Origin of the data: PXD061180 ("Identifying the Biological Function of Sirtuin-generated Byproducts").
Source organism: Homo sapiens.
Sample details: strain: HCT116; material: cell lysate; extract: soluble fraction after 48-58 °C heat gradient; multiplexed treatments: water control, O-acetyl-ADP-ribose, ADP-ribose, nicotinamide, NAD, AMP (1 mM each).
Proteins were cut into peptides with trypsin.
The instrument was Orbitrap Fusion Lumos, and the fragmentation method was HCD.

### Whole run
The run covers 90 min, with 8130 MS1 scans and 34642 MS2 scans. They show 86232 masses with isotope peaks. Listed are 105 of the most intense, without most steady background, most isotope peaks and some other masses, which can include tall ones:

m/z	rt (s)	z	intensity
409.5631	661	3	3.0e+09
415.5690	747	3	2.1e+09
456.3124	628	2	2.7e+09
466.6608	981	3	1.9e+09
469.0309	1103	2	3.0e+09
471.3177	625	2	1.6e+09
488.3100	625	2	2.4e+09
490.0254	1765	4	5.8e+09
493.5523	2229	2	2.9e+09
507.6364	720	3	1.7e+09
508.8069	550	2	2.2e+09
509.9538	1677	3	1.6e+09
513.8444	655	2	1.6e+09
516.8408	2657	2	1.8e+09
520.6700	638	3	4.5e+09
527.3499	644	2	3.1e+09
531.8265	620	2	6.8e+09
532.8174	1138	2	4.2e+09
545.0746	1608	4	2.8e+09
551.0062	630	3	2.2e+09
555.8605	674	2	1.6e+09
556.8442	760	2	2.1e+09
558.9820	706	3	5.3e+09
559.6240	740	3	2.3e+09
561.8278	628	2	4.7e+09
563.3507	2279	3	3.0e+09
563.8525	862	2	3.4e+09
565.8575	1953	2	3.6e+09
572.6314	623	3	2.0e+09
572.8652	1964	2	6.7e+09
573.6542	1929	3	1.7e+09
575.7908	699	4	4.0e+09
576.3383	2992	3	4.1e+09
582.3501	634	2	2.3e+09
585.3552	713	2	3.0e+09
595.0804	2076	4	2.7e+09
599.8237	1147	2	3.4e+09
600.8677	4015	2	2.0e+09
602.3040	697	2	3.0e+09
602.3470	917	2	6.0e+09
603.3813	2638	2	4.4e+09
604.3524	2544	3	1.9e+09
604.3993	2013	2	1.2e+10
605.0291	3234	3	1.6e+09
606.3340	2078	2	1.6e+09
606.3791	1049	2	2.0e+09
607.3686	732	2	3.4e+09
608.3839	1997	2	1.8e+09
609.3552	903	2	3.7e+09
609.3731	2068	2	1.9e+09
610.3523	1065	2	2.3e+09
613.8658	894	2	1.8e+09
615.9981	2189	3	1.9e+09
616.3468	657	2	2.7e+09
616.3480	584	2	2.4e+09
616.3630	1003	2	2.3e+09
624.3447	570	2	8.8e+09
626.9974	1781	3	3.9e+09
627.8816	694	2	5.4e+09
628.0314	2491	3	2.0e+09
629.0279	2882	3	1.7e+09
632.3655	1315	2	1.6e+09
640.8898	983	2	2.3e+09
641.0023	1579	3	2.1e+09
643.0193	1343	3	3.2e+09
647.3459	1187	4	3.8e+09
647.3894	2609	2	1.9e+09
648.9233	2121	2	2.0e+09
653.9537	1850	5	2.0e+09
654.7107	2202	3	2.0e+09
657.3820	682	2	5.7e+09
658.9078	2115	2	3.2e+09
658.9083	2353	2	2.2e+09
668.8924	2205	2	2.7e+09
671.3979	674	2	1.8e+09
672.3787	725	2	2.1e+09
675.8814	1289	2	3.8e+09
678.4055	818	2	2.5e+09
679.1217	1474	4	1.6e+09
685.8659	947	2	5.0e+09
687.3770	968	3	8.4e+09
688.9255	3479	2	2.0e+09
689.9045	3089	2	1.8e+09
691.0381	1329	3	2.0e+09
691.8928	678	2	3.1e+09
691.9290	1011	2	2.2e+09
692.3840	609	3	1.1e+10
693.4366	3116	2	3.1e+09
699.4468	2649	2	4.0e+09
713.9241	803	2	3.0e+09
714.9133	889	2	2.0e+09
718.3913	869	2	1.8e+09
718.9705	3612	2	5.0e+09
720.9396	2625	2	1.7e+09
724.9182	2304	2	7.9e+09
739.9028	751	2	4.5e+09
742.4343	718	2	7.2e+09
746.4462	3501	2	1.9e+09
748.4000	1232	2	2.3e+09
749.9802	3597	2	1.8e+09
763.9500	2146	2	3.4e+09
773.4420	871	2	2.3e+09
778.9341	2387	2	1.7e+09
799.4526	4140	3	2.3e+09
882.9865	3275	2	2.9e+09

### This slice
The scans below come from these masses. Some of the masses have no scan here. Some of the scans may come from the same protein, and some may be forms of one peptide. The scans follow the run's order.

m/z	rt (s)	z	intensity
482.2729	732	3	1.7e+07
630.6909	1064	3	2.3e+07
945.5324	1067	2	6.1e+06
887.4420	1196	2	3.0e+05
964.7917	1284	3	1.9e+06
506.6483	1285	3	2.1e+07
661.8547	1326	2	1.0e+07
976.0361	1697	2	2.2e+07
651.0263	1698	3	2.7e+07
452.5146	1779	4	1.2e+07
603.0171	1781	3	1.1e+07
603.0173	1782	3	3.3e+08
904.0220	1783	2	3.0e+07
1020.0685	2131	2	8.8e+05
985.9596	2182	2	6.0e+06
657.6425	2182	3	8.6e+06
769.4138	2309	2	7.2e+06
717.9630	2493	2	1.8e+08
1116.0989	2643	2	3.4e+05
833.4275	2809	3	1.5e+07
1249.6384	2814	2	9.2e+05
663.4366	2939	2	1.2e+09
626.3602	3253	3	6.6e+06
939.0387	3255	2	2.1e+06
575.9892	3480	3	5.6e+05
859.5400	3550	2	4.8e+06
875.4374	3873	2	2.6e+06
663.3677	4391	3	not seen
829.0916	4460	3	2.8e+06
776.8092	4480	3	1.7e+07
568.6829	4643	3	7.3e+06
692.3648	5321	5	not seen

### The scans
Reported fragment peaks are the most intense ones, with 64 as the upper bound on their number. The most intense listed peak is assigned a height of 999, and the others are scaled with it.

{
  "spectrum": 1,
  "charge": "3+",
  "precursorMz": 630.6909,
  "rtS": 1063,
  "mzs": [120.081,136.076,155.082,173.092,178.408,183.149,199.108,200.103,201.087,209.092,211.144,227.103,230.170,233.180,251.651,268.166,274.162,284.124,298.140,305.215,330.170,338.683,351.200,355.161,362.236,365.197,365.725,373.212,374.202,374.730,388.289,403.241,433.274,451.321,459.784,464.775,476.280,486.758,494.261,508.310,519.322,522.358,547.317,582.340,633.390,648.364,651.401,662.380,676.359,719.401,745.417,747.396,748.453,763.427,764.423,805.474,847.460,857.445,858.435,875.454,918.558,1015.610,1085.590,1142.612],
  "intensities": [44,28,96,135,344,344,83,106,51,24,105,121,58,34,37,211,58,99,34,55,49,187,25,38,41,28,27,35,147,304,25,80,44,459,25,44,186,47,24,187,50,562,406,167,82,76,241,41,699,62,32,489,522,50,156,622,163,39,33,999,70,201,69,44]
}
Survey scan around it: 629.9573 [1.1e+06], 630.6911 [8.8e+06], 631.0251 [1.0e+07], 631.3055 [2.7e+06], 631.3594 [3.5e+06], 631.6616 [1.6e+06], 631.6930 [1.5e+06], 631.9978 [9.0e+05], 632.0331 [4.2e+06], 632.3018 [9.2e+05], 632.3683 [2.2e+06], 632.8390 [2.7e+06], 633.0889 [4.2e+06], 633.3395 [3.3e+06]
Peak labels: b6 at 875.454; b4 at 676.359; y5 at 805.474; y2 at 522.358; y4 at 748.453; b5 at 747.396; y1 at 451.321; b3 at 547.317; int. PL-CO at 183.149; y4 2+ at 374.730; y3 at 651.401; int. PLG at 268.166; y7 at 1015.610; y7 2+ at 508.310; b2 at 476.280; a6 at 847.460; int. AE-CO at 173.092; int. PE at 227.103; int. AQ at 200.103; int. PL at 211.144; int. GPE at 284.124; int. GP at 155.082; int. PE-CO at 199.108; y3-H2O at 633.390; y5 2+ at 403.241; a4 at 648.364; y6 at 918.558; b8 at 1085.590; a5 at 719.401; cleaved tag at 305.215; int. AE at 201.087; a3 at 519.322; b9 at 1142.612; b1 at 362.236; b6-H2O at 857.445; int. GPEA at 355.161; int. PEA at 298.140; b6-NH3 at 858.435; y4-H2O 2+ at 365.725; y6 2+ at 459.784; int. PLGPE at 494.261; int. PE-H2O at 209.092
Proposed sequence: [TMTpro]-GNAEAQPLGPEAK[TMTpro] (prob. 0.99)
Protein: Glutamate-rich protein 5 (ERICH5, Q6P6B1)

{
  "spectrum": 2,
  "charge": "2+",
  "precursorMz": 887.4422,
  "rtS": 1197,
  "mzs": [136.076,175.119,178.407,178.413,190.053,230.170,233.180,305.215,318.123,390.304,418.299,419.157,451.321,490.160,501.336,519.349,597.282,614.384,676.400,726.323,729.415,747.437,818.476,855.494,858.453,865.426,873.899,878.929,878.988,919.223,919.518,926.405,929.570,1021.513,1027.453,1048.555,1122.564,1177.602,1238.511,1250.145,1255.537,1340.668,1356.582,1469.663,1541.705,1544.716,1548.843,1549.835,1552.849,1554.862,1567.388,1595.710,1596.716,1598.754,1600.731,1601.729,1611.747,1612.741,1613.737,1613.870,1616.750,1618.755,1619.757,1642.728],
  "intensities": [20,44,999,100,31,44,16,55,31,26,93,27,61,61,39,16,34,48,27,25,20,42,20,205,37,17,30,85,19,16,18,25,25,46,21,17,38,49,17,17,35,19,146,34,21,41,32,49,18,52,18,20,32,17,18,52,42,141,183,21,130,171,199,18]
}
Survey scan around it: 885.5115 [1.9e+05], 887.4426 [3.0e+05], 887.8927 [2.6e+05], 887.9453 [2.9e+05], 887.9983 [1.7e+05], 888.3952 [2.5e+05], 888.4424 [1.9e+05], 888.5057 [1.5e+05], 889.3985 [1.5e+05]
Peak labels: y11 at 1356.582; b1 at 418.299; prec-NH3 2+ at 878.929; cleaved tag at 305.215; b8 at 1177.602; y1 at 175.119; b4 at 747.437; b2-H2O at 501.336; y10 at 1255.537; y4 at 597.282; y2-NH3 at 318.123; a1 at 390.304; y7 at 926.405; y5 at 726.323; y8 at 1027.453; b4-H2O at 729.415; Imm-Y at 136.076; b9 at 1340.668; b6 at 919.518; y10-NH3 at 1238.511; b7 at 1048.555; b2 at 519.349
Proposed sequence: [TMTpro]-ITNNTAEEYVC[Carbamidomethyl]R (prob. 0.99)
Protein: Protein-glutamine gamma-glutamyltransferase 2 (TGM2, P21980)

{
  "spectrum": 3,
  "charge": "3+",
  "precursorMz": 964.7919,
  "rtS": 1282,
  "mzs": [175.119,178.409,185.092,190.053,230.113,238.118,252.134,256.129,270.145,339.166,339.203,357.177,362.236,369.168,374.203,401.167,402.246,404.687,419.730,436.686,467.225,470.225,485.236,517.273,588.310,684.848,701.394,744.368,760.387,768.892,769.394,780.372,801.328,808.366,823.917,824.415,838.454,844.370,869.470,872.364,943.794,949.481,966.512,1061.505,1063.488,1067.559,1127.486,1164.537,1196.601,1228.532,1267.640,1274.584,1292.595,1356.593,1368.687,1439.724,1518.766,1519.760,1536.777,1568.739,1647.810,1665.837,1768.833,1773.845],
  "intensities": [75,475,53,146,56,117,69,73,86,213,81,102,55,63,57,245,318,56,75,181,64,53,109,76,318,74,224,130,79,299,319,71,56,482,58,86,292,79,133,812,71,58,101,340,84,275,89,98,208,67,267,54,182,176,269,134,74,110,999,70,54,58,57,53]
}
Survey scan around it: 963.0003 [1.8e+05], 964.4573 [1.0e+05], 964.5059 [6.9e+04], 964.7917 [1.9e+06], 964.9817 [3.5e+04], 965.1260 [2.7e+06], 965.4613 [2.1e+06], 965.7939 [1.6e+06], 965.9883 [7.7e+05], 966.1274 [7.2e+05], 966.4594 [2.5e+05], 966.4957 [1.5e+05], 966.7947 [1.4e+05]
Peak labels: no ion series assigned
Proposed sequence: unknown

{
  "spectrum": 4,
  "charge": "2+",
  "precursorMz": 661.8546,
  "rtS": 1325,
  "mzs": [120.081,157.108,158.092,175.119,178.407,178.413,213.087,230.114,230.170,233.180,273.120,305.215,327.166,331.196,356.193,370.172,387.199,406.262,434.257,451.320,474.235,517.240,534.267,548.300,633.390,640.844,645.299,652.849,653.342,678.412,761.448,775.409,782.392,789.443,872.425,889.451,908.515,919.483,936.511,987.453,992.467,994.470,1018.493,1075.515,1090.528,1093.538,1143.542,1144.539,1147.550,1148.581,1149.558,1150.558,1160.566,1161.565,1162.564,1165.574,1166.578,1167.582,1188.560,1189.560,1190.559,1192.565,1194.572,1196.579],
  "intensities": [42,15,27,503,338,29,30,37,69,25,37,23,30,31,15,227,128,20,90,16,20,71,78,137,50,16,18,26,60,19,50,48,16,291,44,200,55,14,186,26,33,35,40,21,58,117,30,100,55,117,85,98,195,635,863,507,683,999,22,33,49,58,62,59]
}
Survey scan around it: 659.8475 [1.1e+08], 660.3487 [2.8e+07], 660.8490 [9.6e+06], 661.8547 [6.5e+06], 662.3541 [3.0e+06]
Peak labels: y1 at 175.119; b4 at 789.443; y3-NH3 at 370.172; y7 at 889.451; b5 at 936.511; b2 at 548.300; y3 at 387.199; b7 at 1148.581; b1 at 434.257; y4 at 534.267; y4-NH3 at 517.240; prec-NH3 2+ at 653.342; a5 at 908.515; a4 at 761.448; a3 at 633.390; y6 at 775.409; y7-NH3 at 872.425; Imm-F at 120.081; y2-NH3 at 273.120; y1-NH3 at 158.092; prec-H2O 2+ at 652.849; cleaved tag at 305.215; a1 at 406.262; y5-NH3 at 645.299; int. NLQ at 356.193; y1-H2O at 157.108; b5-NH3 at 919.483
Proposed sequence: [TMTpro]-ENLQFPDR (prob. 0.95)
Protein: Transcription termination factor 2 (TTF2, Q9UNY4)

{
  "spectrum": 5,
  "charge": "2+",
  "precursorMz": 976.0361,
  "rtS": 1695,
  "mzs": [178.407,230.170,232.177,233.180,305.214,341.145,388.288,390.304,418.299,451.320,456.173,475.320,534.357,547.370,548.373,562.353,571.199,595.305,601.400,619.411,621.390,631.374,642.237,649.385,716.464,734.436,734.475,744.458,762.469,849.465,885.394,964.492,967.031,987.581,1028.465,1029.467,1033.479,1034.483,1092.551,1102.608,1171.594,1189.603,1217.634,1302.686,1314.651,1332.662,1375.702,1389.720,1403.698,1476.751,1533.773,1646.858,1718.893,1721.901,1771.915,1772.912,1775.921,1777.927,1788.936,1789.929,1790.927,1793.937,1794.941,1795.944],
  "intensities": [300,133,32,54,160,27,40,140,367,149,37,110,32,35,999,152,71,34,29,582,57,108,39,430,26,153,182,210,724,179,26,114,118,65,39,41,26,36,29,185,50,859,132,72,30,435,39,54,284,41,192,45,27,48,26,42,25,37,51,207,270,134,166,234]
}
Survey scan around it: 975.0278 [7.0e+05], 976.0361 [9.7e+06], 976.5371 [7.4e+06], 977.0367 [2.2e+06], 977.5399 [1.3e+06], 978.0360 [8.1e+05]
Peak labels: y2 at 548.373; y8 at 1189.603; b5 at 762.469; y3 at 619.411; b10 at 1332.662; b4 at 649.385; b1 at 418.299; b11 at 1403.698; b5-H2O at 744.458; y12 at 1533.773; b8 at 1102.608; a5 at 734.475; y5 at 849.465; cleaved tag at 305.214; y4 at 734.436; b3 at 562.353; y1 at 451.320; a1 at 390.304; b9 at 1217.634; prec-H2O 2+ at 967.031; y6 at 964.492; b2 at 475.320; b4-H2O at 631.374; y9 at 1302.686; int. PQDDD at 571.199; b7 at 987.581; a4 at 621.390; y10 at 1389.720; y8-H2O at 1171.594; y11 at 1476.751; int. PQDDDA at 642.237; a11 at 1375.702; int. PQDD at 456.173; y8 2+ at 595.305; a3 at 534.357; b10-H2O at 1314.651; y3-H2O at 601.400; y7 at 1092.551; int. PQD at 341.145
Proposed sequence: [TMTpro]-IGSSLPQDDDAPK[TMTpro] (prob. 0.99)
Protein: Transforming acidic coiled-coil-containing protein 2 (TACC2, O95359)

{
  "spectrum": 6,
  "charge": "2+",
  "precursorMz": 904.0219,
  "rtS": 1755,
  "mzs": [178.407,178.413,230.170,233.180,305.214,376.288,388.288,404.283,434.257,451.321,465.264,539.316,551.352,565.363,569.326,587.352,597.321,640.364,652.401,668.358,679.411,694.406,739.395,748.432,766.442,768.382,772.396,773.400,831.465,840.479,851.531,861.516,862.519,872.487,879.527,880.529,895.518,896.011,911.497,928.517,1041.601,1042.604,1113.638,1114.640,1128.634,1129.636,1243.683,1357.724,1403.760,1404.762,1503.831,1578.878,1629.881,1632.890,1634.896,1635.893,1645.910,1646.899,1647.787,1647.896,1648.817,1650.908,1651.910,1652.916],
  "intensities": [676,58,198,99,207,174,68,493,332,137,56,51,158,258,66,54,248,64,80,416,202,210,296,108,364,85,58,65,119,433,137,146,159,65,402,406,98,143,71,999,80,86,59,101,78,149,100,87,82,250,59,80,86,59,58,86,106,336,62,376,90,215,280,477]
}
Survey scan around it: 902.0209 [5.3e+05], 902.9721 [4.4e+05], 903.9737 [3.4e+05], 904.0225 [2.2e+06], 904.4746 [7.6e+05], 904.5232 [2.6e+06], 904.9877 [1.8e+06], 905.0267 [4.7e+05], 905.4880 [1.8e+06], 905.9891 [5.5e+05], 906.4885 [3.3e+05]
Peak labels: y5 at 928.517; b1 at 404.283; b5 M+1 at 880.529; b5 at 879.527; b4 at 766.442; y2 at 565.363; y3 at 694.406; cleaved tag at 305.214; b3 at 679.411; a1 at 376.288; b5-H2O M+1 at 862.519; b2 at 551.352; b5-H2O at 861.516; a5 at 851.531; y1 at 451.321; y4 at 831.465; b4-H2O at 748.432; prec-NH3 2+ at 895.518; y6 M+1 at 1042.604; y9 at 1403.760; y6 at 1041.601; y7 at 1128.634; y5-NH3 at 911.497; b7 at 1113.638
Proposed sequence: [TMTpro]-VFQSLPHENK[TMTpro] (prob. 0.99)
Protein: Cystatin-B (CSTB, P04080)

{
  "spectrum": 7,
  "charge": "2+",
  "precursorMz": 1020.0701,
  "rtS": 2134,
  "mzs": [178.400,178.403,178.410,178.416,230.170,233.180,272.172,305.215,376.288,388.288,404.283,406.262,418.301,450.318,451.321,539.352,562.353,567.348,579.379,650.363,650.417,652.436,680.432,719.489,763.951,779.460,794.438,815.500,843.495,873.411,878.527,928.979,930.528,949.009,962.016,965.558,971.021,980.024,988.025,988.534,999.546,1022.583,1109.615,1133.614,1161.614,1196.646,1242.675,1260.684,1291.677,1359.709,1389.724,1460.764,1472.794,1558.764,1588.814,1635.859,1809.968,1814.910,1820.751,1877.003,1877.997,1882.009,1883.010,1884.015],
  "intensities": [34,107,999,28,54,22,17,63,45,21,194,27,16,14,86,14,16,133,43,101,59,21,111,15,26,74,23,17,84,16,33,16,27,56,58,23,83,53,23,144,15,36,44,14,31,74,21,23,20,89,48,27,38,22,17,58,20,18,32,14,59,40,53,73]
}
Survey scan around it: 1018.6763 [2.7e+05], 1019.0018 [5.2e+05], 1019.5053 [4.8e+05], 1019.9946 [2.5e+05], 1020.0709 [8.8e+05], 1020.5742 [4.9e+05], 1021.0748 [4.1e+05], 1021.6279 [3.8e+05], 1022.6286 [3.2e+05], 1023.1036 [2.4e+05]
Peak labels: b1 at 404.283; b2 at 567.348; b3 at 680.432; y10 at 1359.709; y1 at 451.321; b4 at 843.495; y4 at 779.460; y9 at 1196.646; cleaved tag at 305.215; y3 at 650.417; y12 at 1635.859; b10 at 1389.724; a1 at 376.288; y8 at 1109.615; y2 at 579.379; y11 at 1472.794; y7 at 1022.583; y5 at 878.527; b8 at 1161.614; b5 at 930.528; b11 at 1460.764; y6 at 965.558; b9 at 1260.684; b9-H2O at 1242.675; a3 at 652.436; a4 at 815.500; b12 at 1588.814; y2-NH3 at 562.353; b6-H2O at 999.546; a2 at 539.352; a8 at 1133.614
Proposed sequence: [TMTpro]-VYIYSSGSVEAQK[TMTpro] (prob. 0.99)
Protein: Enolase-phosphatase E1 (ENOPH1, Q9UHY7)

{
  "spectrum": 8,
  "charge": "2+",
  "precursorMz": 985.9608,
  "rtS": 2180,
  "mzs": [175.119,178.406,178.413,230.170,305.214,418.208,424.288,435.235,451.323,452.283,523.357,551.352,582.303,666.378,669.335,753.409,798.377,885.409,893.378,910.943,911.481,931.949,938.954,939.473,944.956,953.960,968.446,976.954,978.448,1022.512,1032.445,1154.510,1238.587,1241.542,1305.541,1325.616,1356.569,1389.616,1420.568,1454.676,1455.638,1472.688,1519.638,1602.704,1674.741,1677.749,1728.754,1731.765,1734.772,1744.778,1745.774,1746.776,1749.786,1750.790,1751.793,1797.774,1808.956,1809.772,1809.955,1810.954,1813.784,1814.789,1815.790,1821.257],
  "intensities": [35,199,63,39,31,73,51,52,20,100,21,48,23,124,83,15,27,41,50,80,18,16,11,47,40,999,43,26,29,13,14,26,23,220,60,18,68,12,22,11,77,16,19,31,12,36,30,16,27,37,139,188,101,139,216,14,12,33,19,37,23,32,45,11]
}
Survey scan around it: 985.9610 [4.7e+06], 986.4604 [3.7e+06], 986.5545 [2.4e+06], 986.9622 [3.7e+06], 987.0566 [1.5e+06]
Peak labels: prec-CH4SO 2+ at 953.960; y11-CH4SO at 1241.542; b3 at 666.378; b1 at 452.283; y5 at 669.335; y13-CH4SO at 1455.638; y3-NH3 at 418.208; y12-CH4SO at 1356.569; y11 at 1305.541; y3 at 435.235; a1 at 424.288; b2 at 551.352; b6 at 939.473; y8-CH4SO at 968.446; y7 at 885.409; y1 at 175.119; cleaved tag at 305.214; y6 at 798.377; y10-CH4SO at 1154.510; prec-H2O 2+ at 976.954; y4 at 582.303; b9-CH4SO at 1238.587; y12 at 1420.568; a2 at 523.357; y13 at 1519.638; a6 at 911.481; b10-CH4SO at 1325.616; b11-CH4SO at 1472.688; b4 at 753.409; y8 at 1032.445; b7-CH4SO at 1022.512; b10 at 1389.616
Proposed sequence: [TMTpro]-FVDSGEM[Oxidation]SESFPYR (prob. 0.99)
Protein: CREB-binding protein (CREBBP, Q92793)

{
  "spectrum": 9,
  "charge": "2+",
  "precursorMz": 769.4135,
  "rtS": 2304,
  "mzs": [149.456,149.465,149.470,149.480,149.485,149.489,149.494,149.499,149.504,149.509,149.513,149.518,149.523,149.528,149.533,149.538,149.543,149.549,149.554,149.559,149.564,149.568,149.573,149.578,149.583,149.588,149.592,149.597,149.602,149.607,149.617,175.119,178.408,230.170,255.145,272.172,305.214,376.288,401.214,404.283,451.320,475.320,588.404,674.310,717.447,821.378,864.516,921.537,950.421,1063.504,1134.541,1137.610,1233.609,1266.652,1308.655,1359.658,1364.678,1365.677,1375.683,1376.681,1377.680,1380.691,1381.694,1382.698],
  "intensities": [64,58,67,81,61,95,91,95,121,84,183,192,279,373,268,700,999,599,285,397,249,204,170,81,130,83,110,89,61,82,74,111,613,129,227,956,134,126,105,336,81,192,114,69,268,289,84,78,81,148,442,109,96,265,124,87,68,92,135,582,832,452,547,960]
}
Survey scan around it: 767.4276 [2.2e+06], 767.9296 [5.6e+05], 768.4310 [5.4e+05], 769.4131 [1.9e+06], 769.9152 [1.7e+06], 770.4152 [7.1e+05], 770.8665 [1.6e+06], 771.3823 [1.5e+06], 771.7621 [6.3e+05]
Peak labels: y2 at 272.172; y10 at 1134.541; b1 at 404.283; y7 at 821.378; b4 at 717.447; b9 at 1266.652; y2-NH3 at 255.145; b2 at 475.320; y9 at 1063.504; cleaved tag at 305.214; a1 at 376.288; b3 at 588.404; y1 at 175.119; b8 at 1137.610; y3 at 401.214; b5 at 864.516; y8 at 950.421; b6 at 921.537; y6 at 674.310
Proposed sequence: [TMTpro]-VALEFGSEEPR (prob. 0.99)
Protein: Transcription termination factor 2 (TTF2, Q9UNY4)

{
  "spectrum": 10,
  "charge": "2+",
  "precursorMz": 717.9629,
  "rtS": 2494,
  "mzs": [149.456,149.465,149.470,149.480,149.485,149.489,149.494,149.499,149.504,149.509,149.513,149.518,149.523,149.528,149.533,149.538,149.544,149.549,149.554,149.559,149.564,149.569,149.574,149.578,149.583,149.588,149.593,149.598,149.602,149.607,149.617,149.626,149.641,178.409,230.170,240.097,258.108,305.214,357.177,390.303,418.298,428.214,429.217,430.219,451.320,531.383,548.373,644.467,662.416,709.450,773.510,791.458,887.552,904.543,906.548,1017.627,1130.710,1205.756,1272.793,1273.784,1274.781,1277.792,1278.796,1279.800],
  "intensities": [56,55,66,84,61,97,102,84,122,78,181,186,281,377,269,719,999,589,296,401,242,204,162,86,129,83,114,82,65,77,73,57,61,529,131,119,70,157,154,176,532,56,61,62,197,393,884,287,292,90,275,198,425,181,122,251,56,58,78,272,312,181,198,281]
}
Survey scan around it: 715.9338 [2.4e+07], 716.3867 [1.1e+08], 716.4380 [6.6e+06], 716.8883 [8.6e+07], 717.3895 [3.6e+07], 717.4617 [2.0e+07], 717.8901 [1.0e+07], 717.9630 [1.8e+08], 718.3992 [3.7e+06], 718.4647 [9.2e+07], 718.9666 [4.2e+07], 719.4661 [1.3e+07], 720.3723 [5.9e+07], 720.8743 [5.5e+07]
Peak labels: y2 at 548.373; b1 at 418.298; b5 at 887.552; b2 at 531.383; y3 at 662.416; b3 at 644.467; b4 at 773.510; y6 at 1017.627; y4 at 791.458; y1 at 451.320; y5 at 904.543; a1 at 390.303; cleaved tag at 305.214; int. LEN at 357.177; prec-NH3 2+ at 709.450
Proposed sequence: [TMTpro]-LLLENPK[TMTpro] (prob. 0.70); or [TMTpro]-ILIENPK[TMTpro] (prob. 0.25)
The sequence fits with Ile and with Leu.
Protein: Isoleucine--tRNA ligase, cytoplasmic (IARS1, P41252) (or a close relative)

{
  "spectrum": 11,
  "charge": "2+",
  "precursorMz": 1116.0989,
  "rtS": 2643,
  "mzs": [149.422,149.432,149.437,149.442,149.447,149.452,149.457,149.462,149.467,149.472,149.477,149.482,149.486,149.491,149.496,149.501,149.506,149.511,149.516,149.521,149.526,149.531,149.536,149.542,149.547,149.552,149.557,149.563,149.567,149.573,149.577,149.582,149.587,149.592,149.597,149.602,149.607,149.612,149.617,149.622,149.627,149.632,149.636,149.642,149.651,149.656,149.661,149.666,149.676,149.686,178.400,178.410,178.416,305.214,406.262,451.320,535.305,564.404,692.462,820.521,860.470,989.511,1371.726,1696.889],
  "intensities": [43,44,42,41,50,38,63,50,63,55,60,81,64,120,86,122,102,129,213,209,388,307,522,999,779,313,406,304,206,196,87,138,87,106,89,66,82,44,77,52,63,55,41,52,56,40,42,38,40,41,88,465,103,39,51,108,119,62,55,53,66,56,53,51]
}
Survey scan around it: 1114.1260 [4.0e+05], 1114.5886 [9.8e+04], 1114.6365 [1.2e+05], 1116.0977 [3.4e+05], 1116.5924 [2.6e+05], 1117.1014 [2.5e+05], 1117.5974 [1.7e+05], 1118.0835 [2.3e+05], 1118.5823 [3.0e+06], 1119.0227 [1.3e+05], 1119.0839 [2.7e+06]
Peak labels: no ion series assigned
Proposed sequence: no reliable match

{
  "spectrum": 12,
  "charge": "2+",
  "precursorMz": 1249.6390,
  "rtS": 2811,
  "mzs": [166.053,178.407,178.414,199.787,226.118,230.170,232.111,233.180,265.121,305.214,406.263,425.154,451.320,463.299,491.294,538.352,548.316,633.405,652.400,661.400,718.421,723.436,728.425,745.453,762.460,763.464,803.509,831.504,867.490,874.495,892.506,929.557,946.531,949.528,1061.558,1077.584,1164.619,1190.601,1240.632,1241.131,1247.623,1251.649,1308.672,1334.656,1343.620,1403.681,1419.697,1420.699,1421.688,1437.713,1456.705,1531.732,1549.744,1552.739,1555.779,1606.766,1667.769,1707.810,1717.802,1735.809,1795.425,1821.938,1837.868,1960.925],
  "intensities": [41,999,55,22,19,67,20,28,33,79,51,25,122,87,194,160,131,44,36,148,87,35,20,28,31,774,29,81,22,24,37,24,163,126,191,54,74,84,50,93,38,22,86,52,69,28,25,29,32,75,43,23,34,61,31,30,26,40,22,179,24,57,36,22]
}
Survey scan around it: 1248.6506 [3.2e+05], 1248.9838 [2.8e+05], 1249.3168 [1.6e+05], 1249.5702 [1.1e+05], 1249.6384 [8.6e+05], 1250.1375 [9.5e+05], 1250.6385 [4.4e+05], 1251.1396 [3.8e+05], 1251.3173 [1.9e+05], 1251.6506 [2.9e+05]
Peak labels: y4 at 763.464; b1 at 491.294; b7 at 1061.558; b14 at 1735.809; b6 at 946.531; y2 at 538.352; b3 at 661.400; b2 at 548.316; y6 at 949.528; y1 at 451.320; prec-NH3 2+ at 1241.131; b4 at 718.421; a1 at 463.299; y10 at 1308.672; b8 at 1190.601; b5 at 831.504; cleaved tag at 305.214; y11 at 1437.713; y8 at 1164.619; y12 at 1552.739; y7 at 1077.584; b10 at 1334.656; prec-H2O 2+ at 1240.632; a3 at 633.405; a14 at 1707.810; b9 at 1247.623; y5 at 892.506; y15 at 1837.868; b12 at 1549.744; b11 at 1421.688; b13 at 1606.766; y11-NH3 at 1420.699; a5 at 803.509; b11-H2O at 1403.681; y4-H2O at 745.453; y13 at 1667.769; y11-H2O at 1419.697; y5-H2O at 874.495; b12-H2O at 1531.732; b14-H2O at 1717.802; y9 at 1251.649; b16 at 1960.925; int. PQ at 226.118
Proposed sequence: [TMTpro]-WGLGLDDEGSSQGEPQSK[TMTpro] (prob. 0.99)
Protein: CREB-binding protein (CREBBP, Q92793)

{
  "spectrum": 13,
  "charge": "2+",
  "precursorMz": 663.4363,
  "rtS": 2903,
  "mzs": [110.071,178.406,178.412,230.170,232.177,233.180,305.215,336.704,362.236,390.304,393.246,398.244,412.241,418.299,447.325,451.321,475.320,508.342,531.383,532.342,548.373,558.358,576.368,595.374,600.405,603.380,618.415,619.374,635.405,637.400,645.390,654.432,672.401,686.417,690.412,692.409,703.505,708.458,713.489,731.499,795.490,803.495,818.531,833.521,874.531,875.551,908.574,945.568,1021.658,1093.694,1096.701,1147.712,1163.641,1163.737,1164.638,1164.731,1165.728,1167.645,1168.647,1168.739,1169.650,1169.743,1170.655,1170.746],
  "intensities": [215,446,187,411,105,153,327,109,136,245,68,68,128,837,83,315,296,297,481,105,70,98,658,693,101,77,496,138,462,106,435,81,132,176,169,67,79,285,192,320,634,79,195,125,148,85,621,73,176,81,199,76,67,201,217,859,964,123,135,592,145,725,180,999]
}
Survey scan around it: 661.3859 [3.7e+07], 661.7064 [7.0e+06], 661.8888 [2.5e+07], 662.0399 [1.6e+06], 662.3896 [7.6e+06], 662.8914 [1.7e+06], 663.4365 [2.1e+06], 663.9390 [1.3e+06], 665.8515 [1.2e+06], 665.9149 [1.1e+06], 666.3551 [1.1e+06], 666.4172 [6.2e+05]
Peak labels: b1 at 418.299; y3 at 595.374; y5 at 795.490; y6 at 908.574; b3 at 618.415; b2 at 531.383; cleaved tag at 305.215; b4 at 731.499; y1 at 451.321; y2 at 508.342; y4 at 708.458; a1 at 390.304; b5 at 818.531; b4-H2O at 713.489; b3-H2O at 600.405; b6 at 875.551; prec-H2O 2+ at 654.432; a4 at 703.505
Proposed sequence: [TMTpro]-LLSLSGK[TMTpro] (prob. 0.50); or [TMTpro]-LLSISGK[TMTpro] (prob. 0.25); or [TMTpro]-ILSLSGK[TMTpro] (prob. 0.20)
The sequence fits with Ile and with Leu.
Protein: Isoleucine--tRNA ligase, cytoplasmic (IARS1, P41252) (or a close relative)

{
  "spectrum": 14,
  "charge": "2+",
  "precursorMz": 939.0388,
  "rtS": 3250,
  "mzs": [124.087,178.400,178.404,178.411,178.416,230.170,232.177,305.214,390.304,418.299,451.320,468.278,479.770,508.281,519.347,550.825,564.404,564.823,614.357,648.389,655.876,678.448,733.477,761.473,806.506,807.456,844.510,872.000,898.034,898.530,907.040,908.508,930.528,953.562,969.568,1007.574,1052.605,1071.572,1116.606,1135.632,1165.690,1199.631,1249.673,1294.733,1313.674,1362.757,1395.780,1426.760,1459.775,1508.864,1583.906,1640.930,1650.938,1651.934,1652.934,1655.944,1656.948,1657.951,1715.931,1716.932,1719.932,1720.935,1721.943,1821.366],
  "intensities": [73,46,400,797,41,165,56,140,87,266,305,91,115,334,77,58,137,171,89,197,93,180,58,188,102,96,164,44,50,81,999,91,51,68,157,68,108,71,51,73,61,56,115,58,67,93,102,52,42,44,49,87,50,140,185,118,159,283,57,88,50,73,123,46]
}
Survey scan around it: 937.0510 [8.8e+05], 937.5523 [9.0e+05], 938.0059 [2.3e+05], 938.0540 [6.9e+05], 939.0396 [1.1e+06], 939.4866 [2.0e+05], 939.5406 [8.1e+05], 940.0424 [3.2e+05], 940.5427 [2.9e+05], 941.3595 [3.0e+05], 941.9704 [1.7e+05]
Peak labels: prec-CH4SO 2+ at 907.040; y1 at 451.320; b1 at 418.299; b3 at 648.389; b4 at 761.473; y3 at 678.448; b5-CH4SO at 844.510; y5 at 969.568; cleaved tag at 305.214; y2 at 564.404; b8-CH4SO at 1249.673; y6-CH4SO at 1052.605; y9-CH4SO at 1395.780; y4 at 806.506; b9-CH4SO at 1362.757; b5 at 908.508; a1 at 390.304; b2 at 519.347; b7-CH4SO at 1135.632; b6 at 1071.572; b6-CH4SO at 1007.574; b8 at 1313.674; y7-CH4SO at 1165.690; a4 at 733.477; y8-CH4SO at 1294.733; b7 at 1199.631; b9 at 1426.760; y6 at 1116.606; prec-NH3 2+ at 930.528; y9 at 1459.775
Proposed sequence: [TMTpro]-LTELM[Oxidation]YQNLK[TMTpro] (prob. 0.99)
Protein: Isoleucine--tRNA ligase, cytoplasmic (IARS1, P41252)

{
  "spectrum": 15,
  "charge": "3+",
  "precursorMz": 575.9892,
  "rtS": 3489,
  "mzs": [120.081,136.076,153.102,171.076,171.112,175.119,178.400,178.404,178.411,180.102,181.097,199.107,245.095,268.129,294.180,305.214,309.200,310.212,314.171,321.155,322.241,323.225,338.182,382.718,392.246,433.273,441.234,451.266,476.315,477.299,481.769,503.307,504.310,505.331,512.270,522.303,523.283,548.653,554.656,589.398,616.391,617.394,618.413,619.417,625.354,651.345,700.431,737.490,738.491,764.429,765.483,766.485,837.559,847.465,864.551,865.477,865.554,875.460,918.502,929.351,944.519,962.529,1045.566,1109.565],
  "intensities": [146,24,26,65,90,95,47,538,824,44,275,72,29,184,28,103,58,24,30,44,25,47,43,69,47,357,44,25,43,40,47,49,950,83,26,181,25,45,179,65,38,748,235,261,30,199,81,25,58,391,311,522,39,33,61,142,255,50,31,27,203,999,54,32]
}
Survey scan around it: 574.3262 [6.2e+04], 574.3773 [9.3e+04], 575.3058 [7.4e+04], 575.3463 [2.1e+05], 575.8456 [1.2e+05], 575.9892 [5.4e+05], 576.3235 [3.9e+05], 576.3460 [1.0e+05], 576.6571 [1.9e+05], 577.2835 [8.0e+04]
Peak labels: b6 at 962.529; b2 at 504.310; b3 at 617.394; b4 at 764.429; b1 at 433.273; int. PT-H2O at 181.097; b6-H2O at 944.519; y5 at 651.345; y4 at 522.303; prec-CH4SO 3+ at 554.656; y7 at 865.477; cleaved tag at 305.214; y1 at 175.119; int. PT-CO at 171.112; b4-CH4SO at 700.431; int. PT at 199.107; y6 2+ at 382.718; a3 at 589.398; y9-CH4SO at 1045.566; y8 2+ at 481.769; int. PTLE at 441.234; y2-NH3 at 321.155; y2 at 338.182; a2 at 476.315; y7-H2O at 847.465; y9 at 1109.565; int. PTLEAL at 625.354; int. LEA at 314.171; int. M[Oxidation]P at 245.095; int. PTLEA at 512.270; y3 at 451.266; Imm-Y at 136.076
Proposed sequence: [TMTpro]-QALM[Oxidation]PTLEALYR (prob. 0.99)
Protein: CREB-binding protein (CREBBP, Q92793) (or a close relative)

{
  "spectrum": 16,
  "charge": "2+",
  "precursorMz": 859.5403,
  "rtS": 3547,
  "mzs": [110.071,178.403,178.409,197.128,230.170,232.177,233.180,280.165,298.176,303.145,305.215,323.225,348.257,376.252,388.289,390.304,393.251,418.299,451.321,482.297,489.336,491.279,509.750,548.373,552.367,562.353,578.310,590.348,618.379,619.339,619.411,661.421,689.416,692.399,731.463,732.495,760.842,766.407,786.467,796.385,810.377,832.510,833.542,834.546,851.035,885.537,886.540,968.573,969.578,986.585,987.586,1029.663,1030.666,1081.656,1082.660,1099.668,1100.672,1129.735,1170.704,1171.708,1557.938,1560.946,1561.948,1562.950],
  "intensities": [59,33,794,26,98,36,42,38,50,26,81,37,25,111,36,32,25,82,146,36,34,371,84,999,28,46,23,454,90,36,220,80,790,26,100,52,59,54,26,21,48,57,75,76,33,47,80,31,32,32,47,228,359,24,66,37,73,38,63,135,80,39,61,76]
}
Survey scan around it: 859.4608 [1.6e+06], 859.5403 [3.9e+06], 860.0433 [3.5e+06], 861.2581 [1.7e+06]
Peak labels: y2 at 548.373; b4 at 689.416; b3 at 590.348; b2 at 491.279; y7 at 1029.663; y3 at 619.411; y1 at 451.321; b1 at 376.252; cleaved tag at 305.215; a4 at 661.421; y5 M+1 at 834.546; y5 at 833.542; b9 at 1170.704; y4 at 732.495; int. PVT at 298.176; b6 at 885.537; a3 at 562.353; int. PVT-H2O at 280.165; b8 at 1099.668; int. PVTLA at 482.297; b7 at 986.585; b7-H2O M+1 at 969.578; b7-H2O at 968.573; b5 at 786.467; int. VP at 197.128; a1 at 348.257; b8-H2O at 1081.656
Proposed sequence: [TMTpro]-ADVVPVTLAPK[TMTpro] (prob. 0.99)
Protein: Claspin (CLSPN, Q9HAW4)

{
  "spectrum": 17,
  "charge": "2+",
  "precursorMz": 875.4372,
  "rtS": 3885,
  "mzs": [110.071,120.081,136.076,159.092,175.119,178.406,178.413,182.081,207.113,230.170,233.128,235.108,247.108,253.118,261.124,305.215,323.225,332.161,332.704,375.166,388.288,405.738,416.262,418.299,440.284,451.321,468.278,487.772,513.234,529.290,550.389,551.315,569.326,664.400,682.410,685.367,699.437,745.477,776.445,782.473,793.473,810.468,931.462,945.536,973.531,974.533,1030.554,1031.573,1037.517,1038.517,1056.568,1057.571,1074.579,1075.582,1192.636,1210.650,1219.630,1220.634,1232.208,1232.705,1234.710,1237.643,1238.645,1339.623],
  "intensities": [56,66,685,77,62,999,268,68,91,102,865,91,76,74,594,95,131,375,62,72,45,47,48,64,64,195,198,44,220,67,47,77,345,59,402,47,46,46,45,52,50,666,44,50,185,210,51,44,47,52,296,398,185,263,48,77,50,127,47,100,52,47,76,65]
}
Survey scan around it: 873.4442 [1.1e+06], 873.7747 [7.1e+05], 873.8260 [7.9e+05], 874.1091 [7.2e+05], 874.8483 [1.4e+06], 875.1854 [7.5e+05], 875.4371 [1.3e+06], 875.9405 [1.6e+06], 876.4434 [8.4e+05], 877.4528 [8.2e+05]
Peak labels: int. YP-CO at 233.128; Imm-Y at 136.076; b4 at 810.468; int. YP at 261.124; b3 at 682.410; int. PYA at 332.161; b2 at 569.326; b6-H2O at 1056.568; y4 at 513.234; b5 M+1 at 974.533; b1 at 468.278; b6 at 1074.579; b5 at 973.531; cleaved tag at 305.215; y2-H2O at 235.108; b2-H2O at 551.315; y2 at 253.118; y1 at 182.081; a1 at 440.284; b3-H2O at 664.400; a4 at 782.473; a5 at 945.536; b7-H2O at 1219.630; b7 at 1237.643
Proposed sequence: [TMTpro]-YTLQYTYPYAY (prob. 0.99)
Protein: E3 ubiquitin-protein ligase ARIH2 (ARIH2, O95376)

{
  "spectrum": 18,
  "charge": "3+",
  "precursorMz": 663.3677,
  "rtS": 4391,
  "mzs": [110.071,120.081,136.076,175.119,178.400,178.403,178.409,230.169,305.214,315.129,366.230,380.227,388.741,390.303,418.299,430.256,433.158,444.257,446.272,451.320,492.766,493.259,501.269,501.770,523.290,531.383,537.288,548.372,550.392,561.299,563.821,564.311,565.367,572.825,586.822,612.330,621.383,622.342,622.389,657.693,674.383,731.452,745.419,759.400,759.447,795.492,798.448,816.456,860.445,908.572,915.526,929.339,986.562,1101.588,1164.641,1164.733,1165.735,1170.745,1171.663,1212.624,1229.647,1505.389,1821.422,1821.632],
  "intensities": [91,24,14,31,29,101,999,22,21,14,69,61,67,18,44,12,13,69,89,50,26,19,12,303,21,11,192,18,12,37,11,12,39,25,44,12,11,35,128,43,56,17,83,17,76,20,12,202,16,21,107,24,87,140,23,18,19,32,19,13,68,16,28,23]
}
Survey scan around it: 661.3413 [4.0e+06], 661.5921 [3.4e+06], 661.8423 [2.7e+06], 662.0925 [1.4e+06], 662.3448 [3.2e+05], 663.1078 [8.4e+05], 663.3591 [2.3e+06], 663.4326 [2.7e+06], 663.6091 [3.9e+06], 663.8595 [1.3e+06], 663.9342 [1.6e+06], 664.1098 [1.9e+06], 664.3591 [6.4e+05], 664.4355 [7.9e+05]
Peak labels: b6 2+ at 501.770; y8 at 816.456; b7 2+ at 537.288; y11 at 1101.588; b3 at 622.389; y9 at 915.526; Imm-H at 110.071; y4 at 446.272; y10 at 986.562; y7 at 745.419; b4 at 759.447; b5 2+ at 444.257; y12 at 1229.647; b4 2+ at 380.227; y6 at 674.383; b1 at 418.299; b8 2+ at 586.822; prec-NH3 3+ at 657.693; b2 at 565.367; y5 at 561.299; b9 2+ at 622.342; y1 at 175.119; b6-H2O 2+ at 492.766; Imm-F at 120.081; cleaved tag at 305.214; b6-NH3 2+ at 493.259; a1 at 390.303; a4 at 731.452; int. QDA at 315.129; y12-NH3 at 1212.624; y8-H2O at 798.448
Proposed sequence: [TMTpro]-LFGHQDAVAALDALSR (prob. 0.99)
Protein: U3 small nucleolar RNA-interacting protein 2 (RRP9, O43818)

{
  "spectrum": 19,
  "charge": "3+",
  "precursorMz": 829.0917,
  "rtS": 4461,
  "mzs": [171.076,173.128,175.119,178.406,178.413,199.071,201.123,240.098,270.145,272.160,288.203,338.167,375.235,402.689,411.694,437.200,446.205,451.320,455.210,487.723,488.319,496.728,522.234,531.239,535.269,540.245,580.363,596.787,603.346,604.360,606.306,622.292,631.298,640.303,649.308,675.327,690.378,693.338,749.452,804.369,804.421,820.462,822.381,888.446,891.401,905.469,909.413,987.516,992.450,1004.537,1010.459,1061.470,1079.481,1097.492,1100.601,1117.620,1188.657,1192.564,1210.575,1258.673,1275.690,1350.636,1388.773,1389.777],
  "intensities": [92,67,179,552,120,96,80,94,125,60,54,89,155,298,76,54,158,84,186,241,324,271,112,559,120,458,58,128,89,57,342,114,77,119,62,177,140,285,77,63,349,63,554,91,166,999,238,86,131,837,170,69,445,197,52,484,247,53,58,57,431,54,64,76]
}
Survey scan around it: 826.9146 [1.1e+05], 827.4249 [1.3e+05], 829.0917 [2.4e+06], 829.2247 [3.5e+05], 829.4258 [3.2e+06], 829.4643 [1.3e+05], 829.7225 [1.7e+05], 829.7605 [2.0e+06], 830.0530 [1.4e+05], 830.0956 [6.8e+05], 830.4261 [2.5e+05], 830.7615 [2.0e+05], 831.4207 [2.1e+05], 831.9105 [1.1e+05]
Peak labels: y8 at 905.469; y9 at 1004.537; b5 at 822.381; y10 at 1117.620; b8-H2O at 1079.481; y12 at 1275.690; y7 at 804.421; b3 at 606.306; y4 at 488.319; b4 at 693.338; y11 at 1188.657; b6 at 909.413; b8 at 1097.492; y1 at 175.119; b4-H2O at 675.327; b7 at 1010.459; b6-H2O at 891.401; y3 at 375.235; y6 at 690.378; b7-H2O at 992.450; b2 at 535.269; y8-NH3 at 888.446; y5 at 603.346; y9-NH3 at 987.516; int. SL at 201.123; y13 M+1 at 1389.777; int. SL-CO at 173.128; y13 at 1388.773; b5-H2O at 804.369; int. LSA at 272.160; b9 at 1210.575; y12-NH3 at 1258.673; b11-H2O at 1350.636; y2 at 288.203; b9-H2O at 1192.564; y10-NH3 at 1100.601
Proposed sequence: [TMTpro]-DDASESTSLSALVTNSDLSLR (prob. 0.99)
Protein: FGFR1 oncogene partner 2 (FGFR1OP2, Q9NVK5)

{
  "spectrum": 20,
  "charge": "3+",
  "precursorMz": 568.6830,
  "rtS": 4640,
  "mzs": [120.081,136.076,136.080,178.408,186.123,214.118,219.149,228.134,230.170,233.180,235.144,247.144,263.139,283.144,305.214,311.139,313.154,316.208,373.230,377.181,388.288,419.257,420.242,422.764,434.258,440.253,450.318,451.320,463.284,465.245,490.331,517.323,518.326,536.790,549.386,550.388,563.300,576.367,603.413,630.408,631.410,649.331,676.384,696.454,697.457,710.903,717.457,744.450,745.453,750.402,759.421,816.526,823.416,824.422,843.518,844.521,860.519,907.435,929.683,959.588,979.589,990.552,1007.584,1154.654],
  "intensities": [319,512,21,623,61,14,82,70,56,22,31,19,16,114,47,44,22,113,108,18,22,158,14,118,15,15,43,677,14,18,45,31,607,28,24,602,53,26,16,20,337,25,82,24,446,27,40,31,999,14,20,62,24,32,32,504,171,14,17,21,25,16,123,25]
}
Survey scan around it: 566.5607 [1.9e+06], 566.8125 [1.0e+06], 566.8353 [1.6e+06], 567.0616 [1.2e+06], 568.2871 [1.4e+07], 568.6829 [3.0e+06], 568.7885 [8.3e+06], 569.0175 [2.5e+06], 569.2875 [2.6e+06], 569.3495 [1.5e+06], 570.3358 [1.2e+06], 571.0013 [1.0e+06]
Peak labels: b4 at 745.453; y1 at 451.320; b2 at 518.326; y2 at 550.388; Imm-Y at 136.076; b5 at 844.521; y3 at 697.457; b3 at 631.410; Imm-F at 120.081; y4 at 860.519; b1 at 419.257; b6 at 1007.584; int. YF-CO at 283.144; int. FV-CO at 219.149; int. LN at 228.134; a5 at 816.526; int. NV-CO at 186.123; cleaved tag at 305.214; a2 at 490.331; int. YF at 311.139; a4 at 717.457; int. VY-CO at 235.144; a6 at 979.589; b7 at 1154.654; y5 at 959.588; int. FV at 247.144; int. NVY at 377.181; int. VY at 263.139; b6-NH3 at 990.552; a3 at 603.413; int. NV at 214.118
Proposed sequence: [TMTpro]-NVLNVYFVK[TMTpro] (prob. 0.99)
Protein: Acyl-coenzyme A diphosphatase FITM2 (FITM2, Q8N6M3)

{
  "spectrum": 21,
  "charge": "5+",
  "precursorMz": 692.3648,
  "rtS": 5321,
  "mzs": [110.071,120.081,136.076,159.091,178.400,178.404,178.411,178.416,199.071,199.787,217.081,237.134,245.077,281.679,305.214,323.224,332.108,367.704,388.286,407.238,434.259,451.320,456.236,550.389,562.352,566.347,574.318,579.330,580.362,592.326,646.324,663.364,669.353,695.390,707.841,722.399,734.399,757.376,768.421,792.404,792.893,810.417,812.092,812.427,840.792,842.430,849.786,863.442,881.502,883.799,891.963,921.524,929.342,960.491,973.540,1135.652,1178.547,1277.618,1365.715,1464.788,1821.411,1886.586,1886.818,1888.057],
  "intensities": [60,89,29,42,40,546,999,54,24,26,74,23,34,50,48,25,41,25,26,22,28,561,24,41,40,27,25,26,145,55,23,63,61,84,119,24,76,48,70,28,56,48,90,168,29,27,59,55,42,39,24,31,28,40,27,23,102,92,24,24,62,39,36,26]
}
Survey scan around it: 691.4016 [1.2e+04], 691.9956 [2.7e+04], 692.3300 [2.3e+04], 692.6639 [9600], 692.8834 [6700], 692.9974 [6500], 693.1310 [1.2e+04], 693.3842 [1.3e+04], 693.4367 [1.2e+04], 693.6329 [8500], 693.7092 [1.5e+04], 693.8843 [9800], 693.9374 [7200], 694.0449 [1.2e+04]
Peak labels: y1 at 451.320; b22 3+ M+1 at 812.427; y2 at 580.362; b11 2+ at 707.841; b9 at 1178.547; b10 at 1277.618; b22 3+ at 812.092; y3 at 695.390; b5 at 734.399; b4 at 663.364; Imm-H at 110.071; b23 3+ at 849.786; b13 2+ at 792.893; b3 at 592.326; b6 at 863.442; y2-H2O 2+ at 281.679; cleaved tag at 305.214; b12 2+ at 757.376; y4 at 810.417; int. TDD at 332.108; y2-H2O at 562.352; b1 at 434.259; y4-H2O at 792.404; b14 2+ at 842.430; b3-H2O at 574.318; b15 2+ at 891.963; y5 2+ at 456.236; int. VHVA at 407.238
Proposed sequence: [TMTpro]-EASAAEEADVHVAVVVRPGNAGLTDDEK[TMTpro] (prob. 0.99)
Protein: Enolase-phosphatase E1 (ENOPH1, Q9UHY7)

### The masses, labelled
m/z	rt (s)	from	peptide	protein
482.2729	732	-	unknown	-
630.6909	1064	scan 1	[TMTpro]-GNAEAQPLGPEAK[TMTpro]	ERICH5
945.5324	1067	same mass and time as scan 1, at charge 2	[TMTpro]-GNAEAQPLGPEAK[TMTpro]	ERICH5
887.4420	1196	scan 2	[TMTpro]-ITNNTAEEYVC[Carbamidomethyl]R	TGM2
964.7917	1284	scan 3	unknown	-
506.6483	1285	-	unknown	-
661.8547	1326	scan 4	[TMTpro]-ENLQFPDR	TTF2
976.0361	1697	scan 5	[TMTpro]-IGSSLPQDDDAPK[TMTpro]	TACC2
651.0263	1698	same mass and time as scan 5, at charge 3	[TMTpro]-IGSSLPQDDDAPK[TMTpro]	TACC2
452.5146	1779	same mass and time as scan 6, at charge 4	[TMTpro]-VFQSLPHENK[TMTpro]	CSTB
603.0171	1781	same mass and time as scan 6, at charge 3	[TMTpro]-VFQSLPHENK[TMTpro]	CSTB
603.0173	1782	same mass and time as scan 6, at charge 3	[TMTpro]-VFQSLPHENK[TMTpro]	CSTB
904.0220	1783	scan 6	[TMTpro]-VFQSLPHENK[TMTpro]	CSTB
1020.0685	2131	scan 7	[TMTpro]-VYIYSSGSVEAQK[TMTpro]	ENOPH1
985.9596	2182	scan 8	[TMTpro]-FVDSGEM[Oxidation]SESFPYR	CREBBP
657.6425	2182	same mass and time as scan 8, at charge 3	[TMTpro]-FVDSGEM[Oxidation]SESFPYR	CREBBP
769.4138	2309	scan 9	[TMTpro]-VALEFGSEEPR	TTF2
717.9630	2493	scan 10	[TMTpro]-LLLENPK[TMTpro] (I or L uncertain)	IARS1 (or a close relative)
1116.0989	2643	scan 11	unknown	-
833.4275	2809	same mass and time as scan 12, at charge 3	[TMTpro]-WGLGLDDEGSSQGEPQSK[TMTpro]	CREBBP
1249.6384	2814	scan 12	[TMTpro]-WGLGLDDEGSSQGEPQSK[TMTpro]	CREBBP
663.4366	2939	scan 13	[TMTpro]-LLSLSGK[TMTpro] (I or L uncertain)	IARS1 (or a close relative)
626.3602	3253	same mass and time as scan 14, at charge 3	[TMTpro]-LTELM[Oxidation]YQNLK[TMTpro]	IARS1
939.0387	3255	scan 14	[TMTpro]-LTELM[Oxidation]YQNLK[TMTpro]	IARS1
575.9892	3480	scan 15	[TMTpro]-QALM[Oxidation]PTLEALYR	CREBBP (or a close relative)
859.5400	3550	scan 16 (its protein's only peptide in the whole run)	[TMTpro]-ADVVPVTLAPK[TMTpro]	CLSPN (rests on one peptide)
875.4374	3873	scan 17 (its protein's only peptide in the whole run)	[TMTpro]-YTLQYTYPYAY	ARIH2 (rests on one peptide)
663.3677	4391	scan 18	[TMTpro]-LFGHQDAVAALDALSR	RRP9
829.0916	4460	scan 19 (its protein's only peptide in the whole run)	[TMTpro]-DDASESTSLSALVTNSDLSLR	FGFR1OP2 (rests on one peptide)
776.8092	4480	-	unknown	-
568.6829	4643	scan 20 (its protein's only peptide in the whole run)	[TMTpro]-NVLNVYFVK[TMTpro]	FITM2 (rests on one peptide)
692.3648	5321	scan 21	[TMTpro]-EASAAEEADVHVAVVVRPGNAGLTDDEK[TMTpro]	ENOPH1

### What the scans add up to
- Scans 4 and 9: 2 peptides of Transcription termination factor 2 (TTF2, Q9UNY4). These scans cover residues 382-389 and 891-901 of its 1162 residues.
- Scans 7 and 21: 2 peptides of Enolase-phosphatase E1 (ENOPH1, Q9UHY7). These scans cover residues 149-161 and 216-243 of its 261 residues.
- Scans 8, 12 and 15: 3 peptides of CREB-binding protein (CREBBP, Q92793). These scans cover residues 1092-1103, 1379-1392 and 1745-1762 of its 2442 residues. 1 of the peptides could also come from a close relative.
- Scans 10, 13 and 14: 3 peptides of Isoleucine--tRNA ligase, cytoplasmic (IARS1, P41252). These scans cover residues 776-785, 1098-1104 and 1144-1150 of its 1262 residues. 2 of the peptides could also come from a close relative.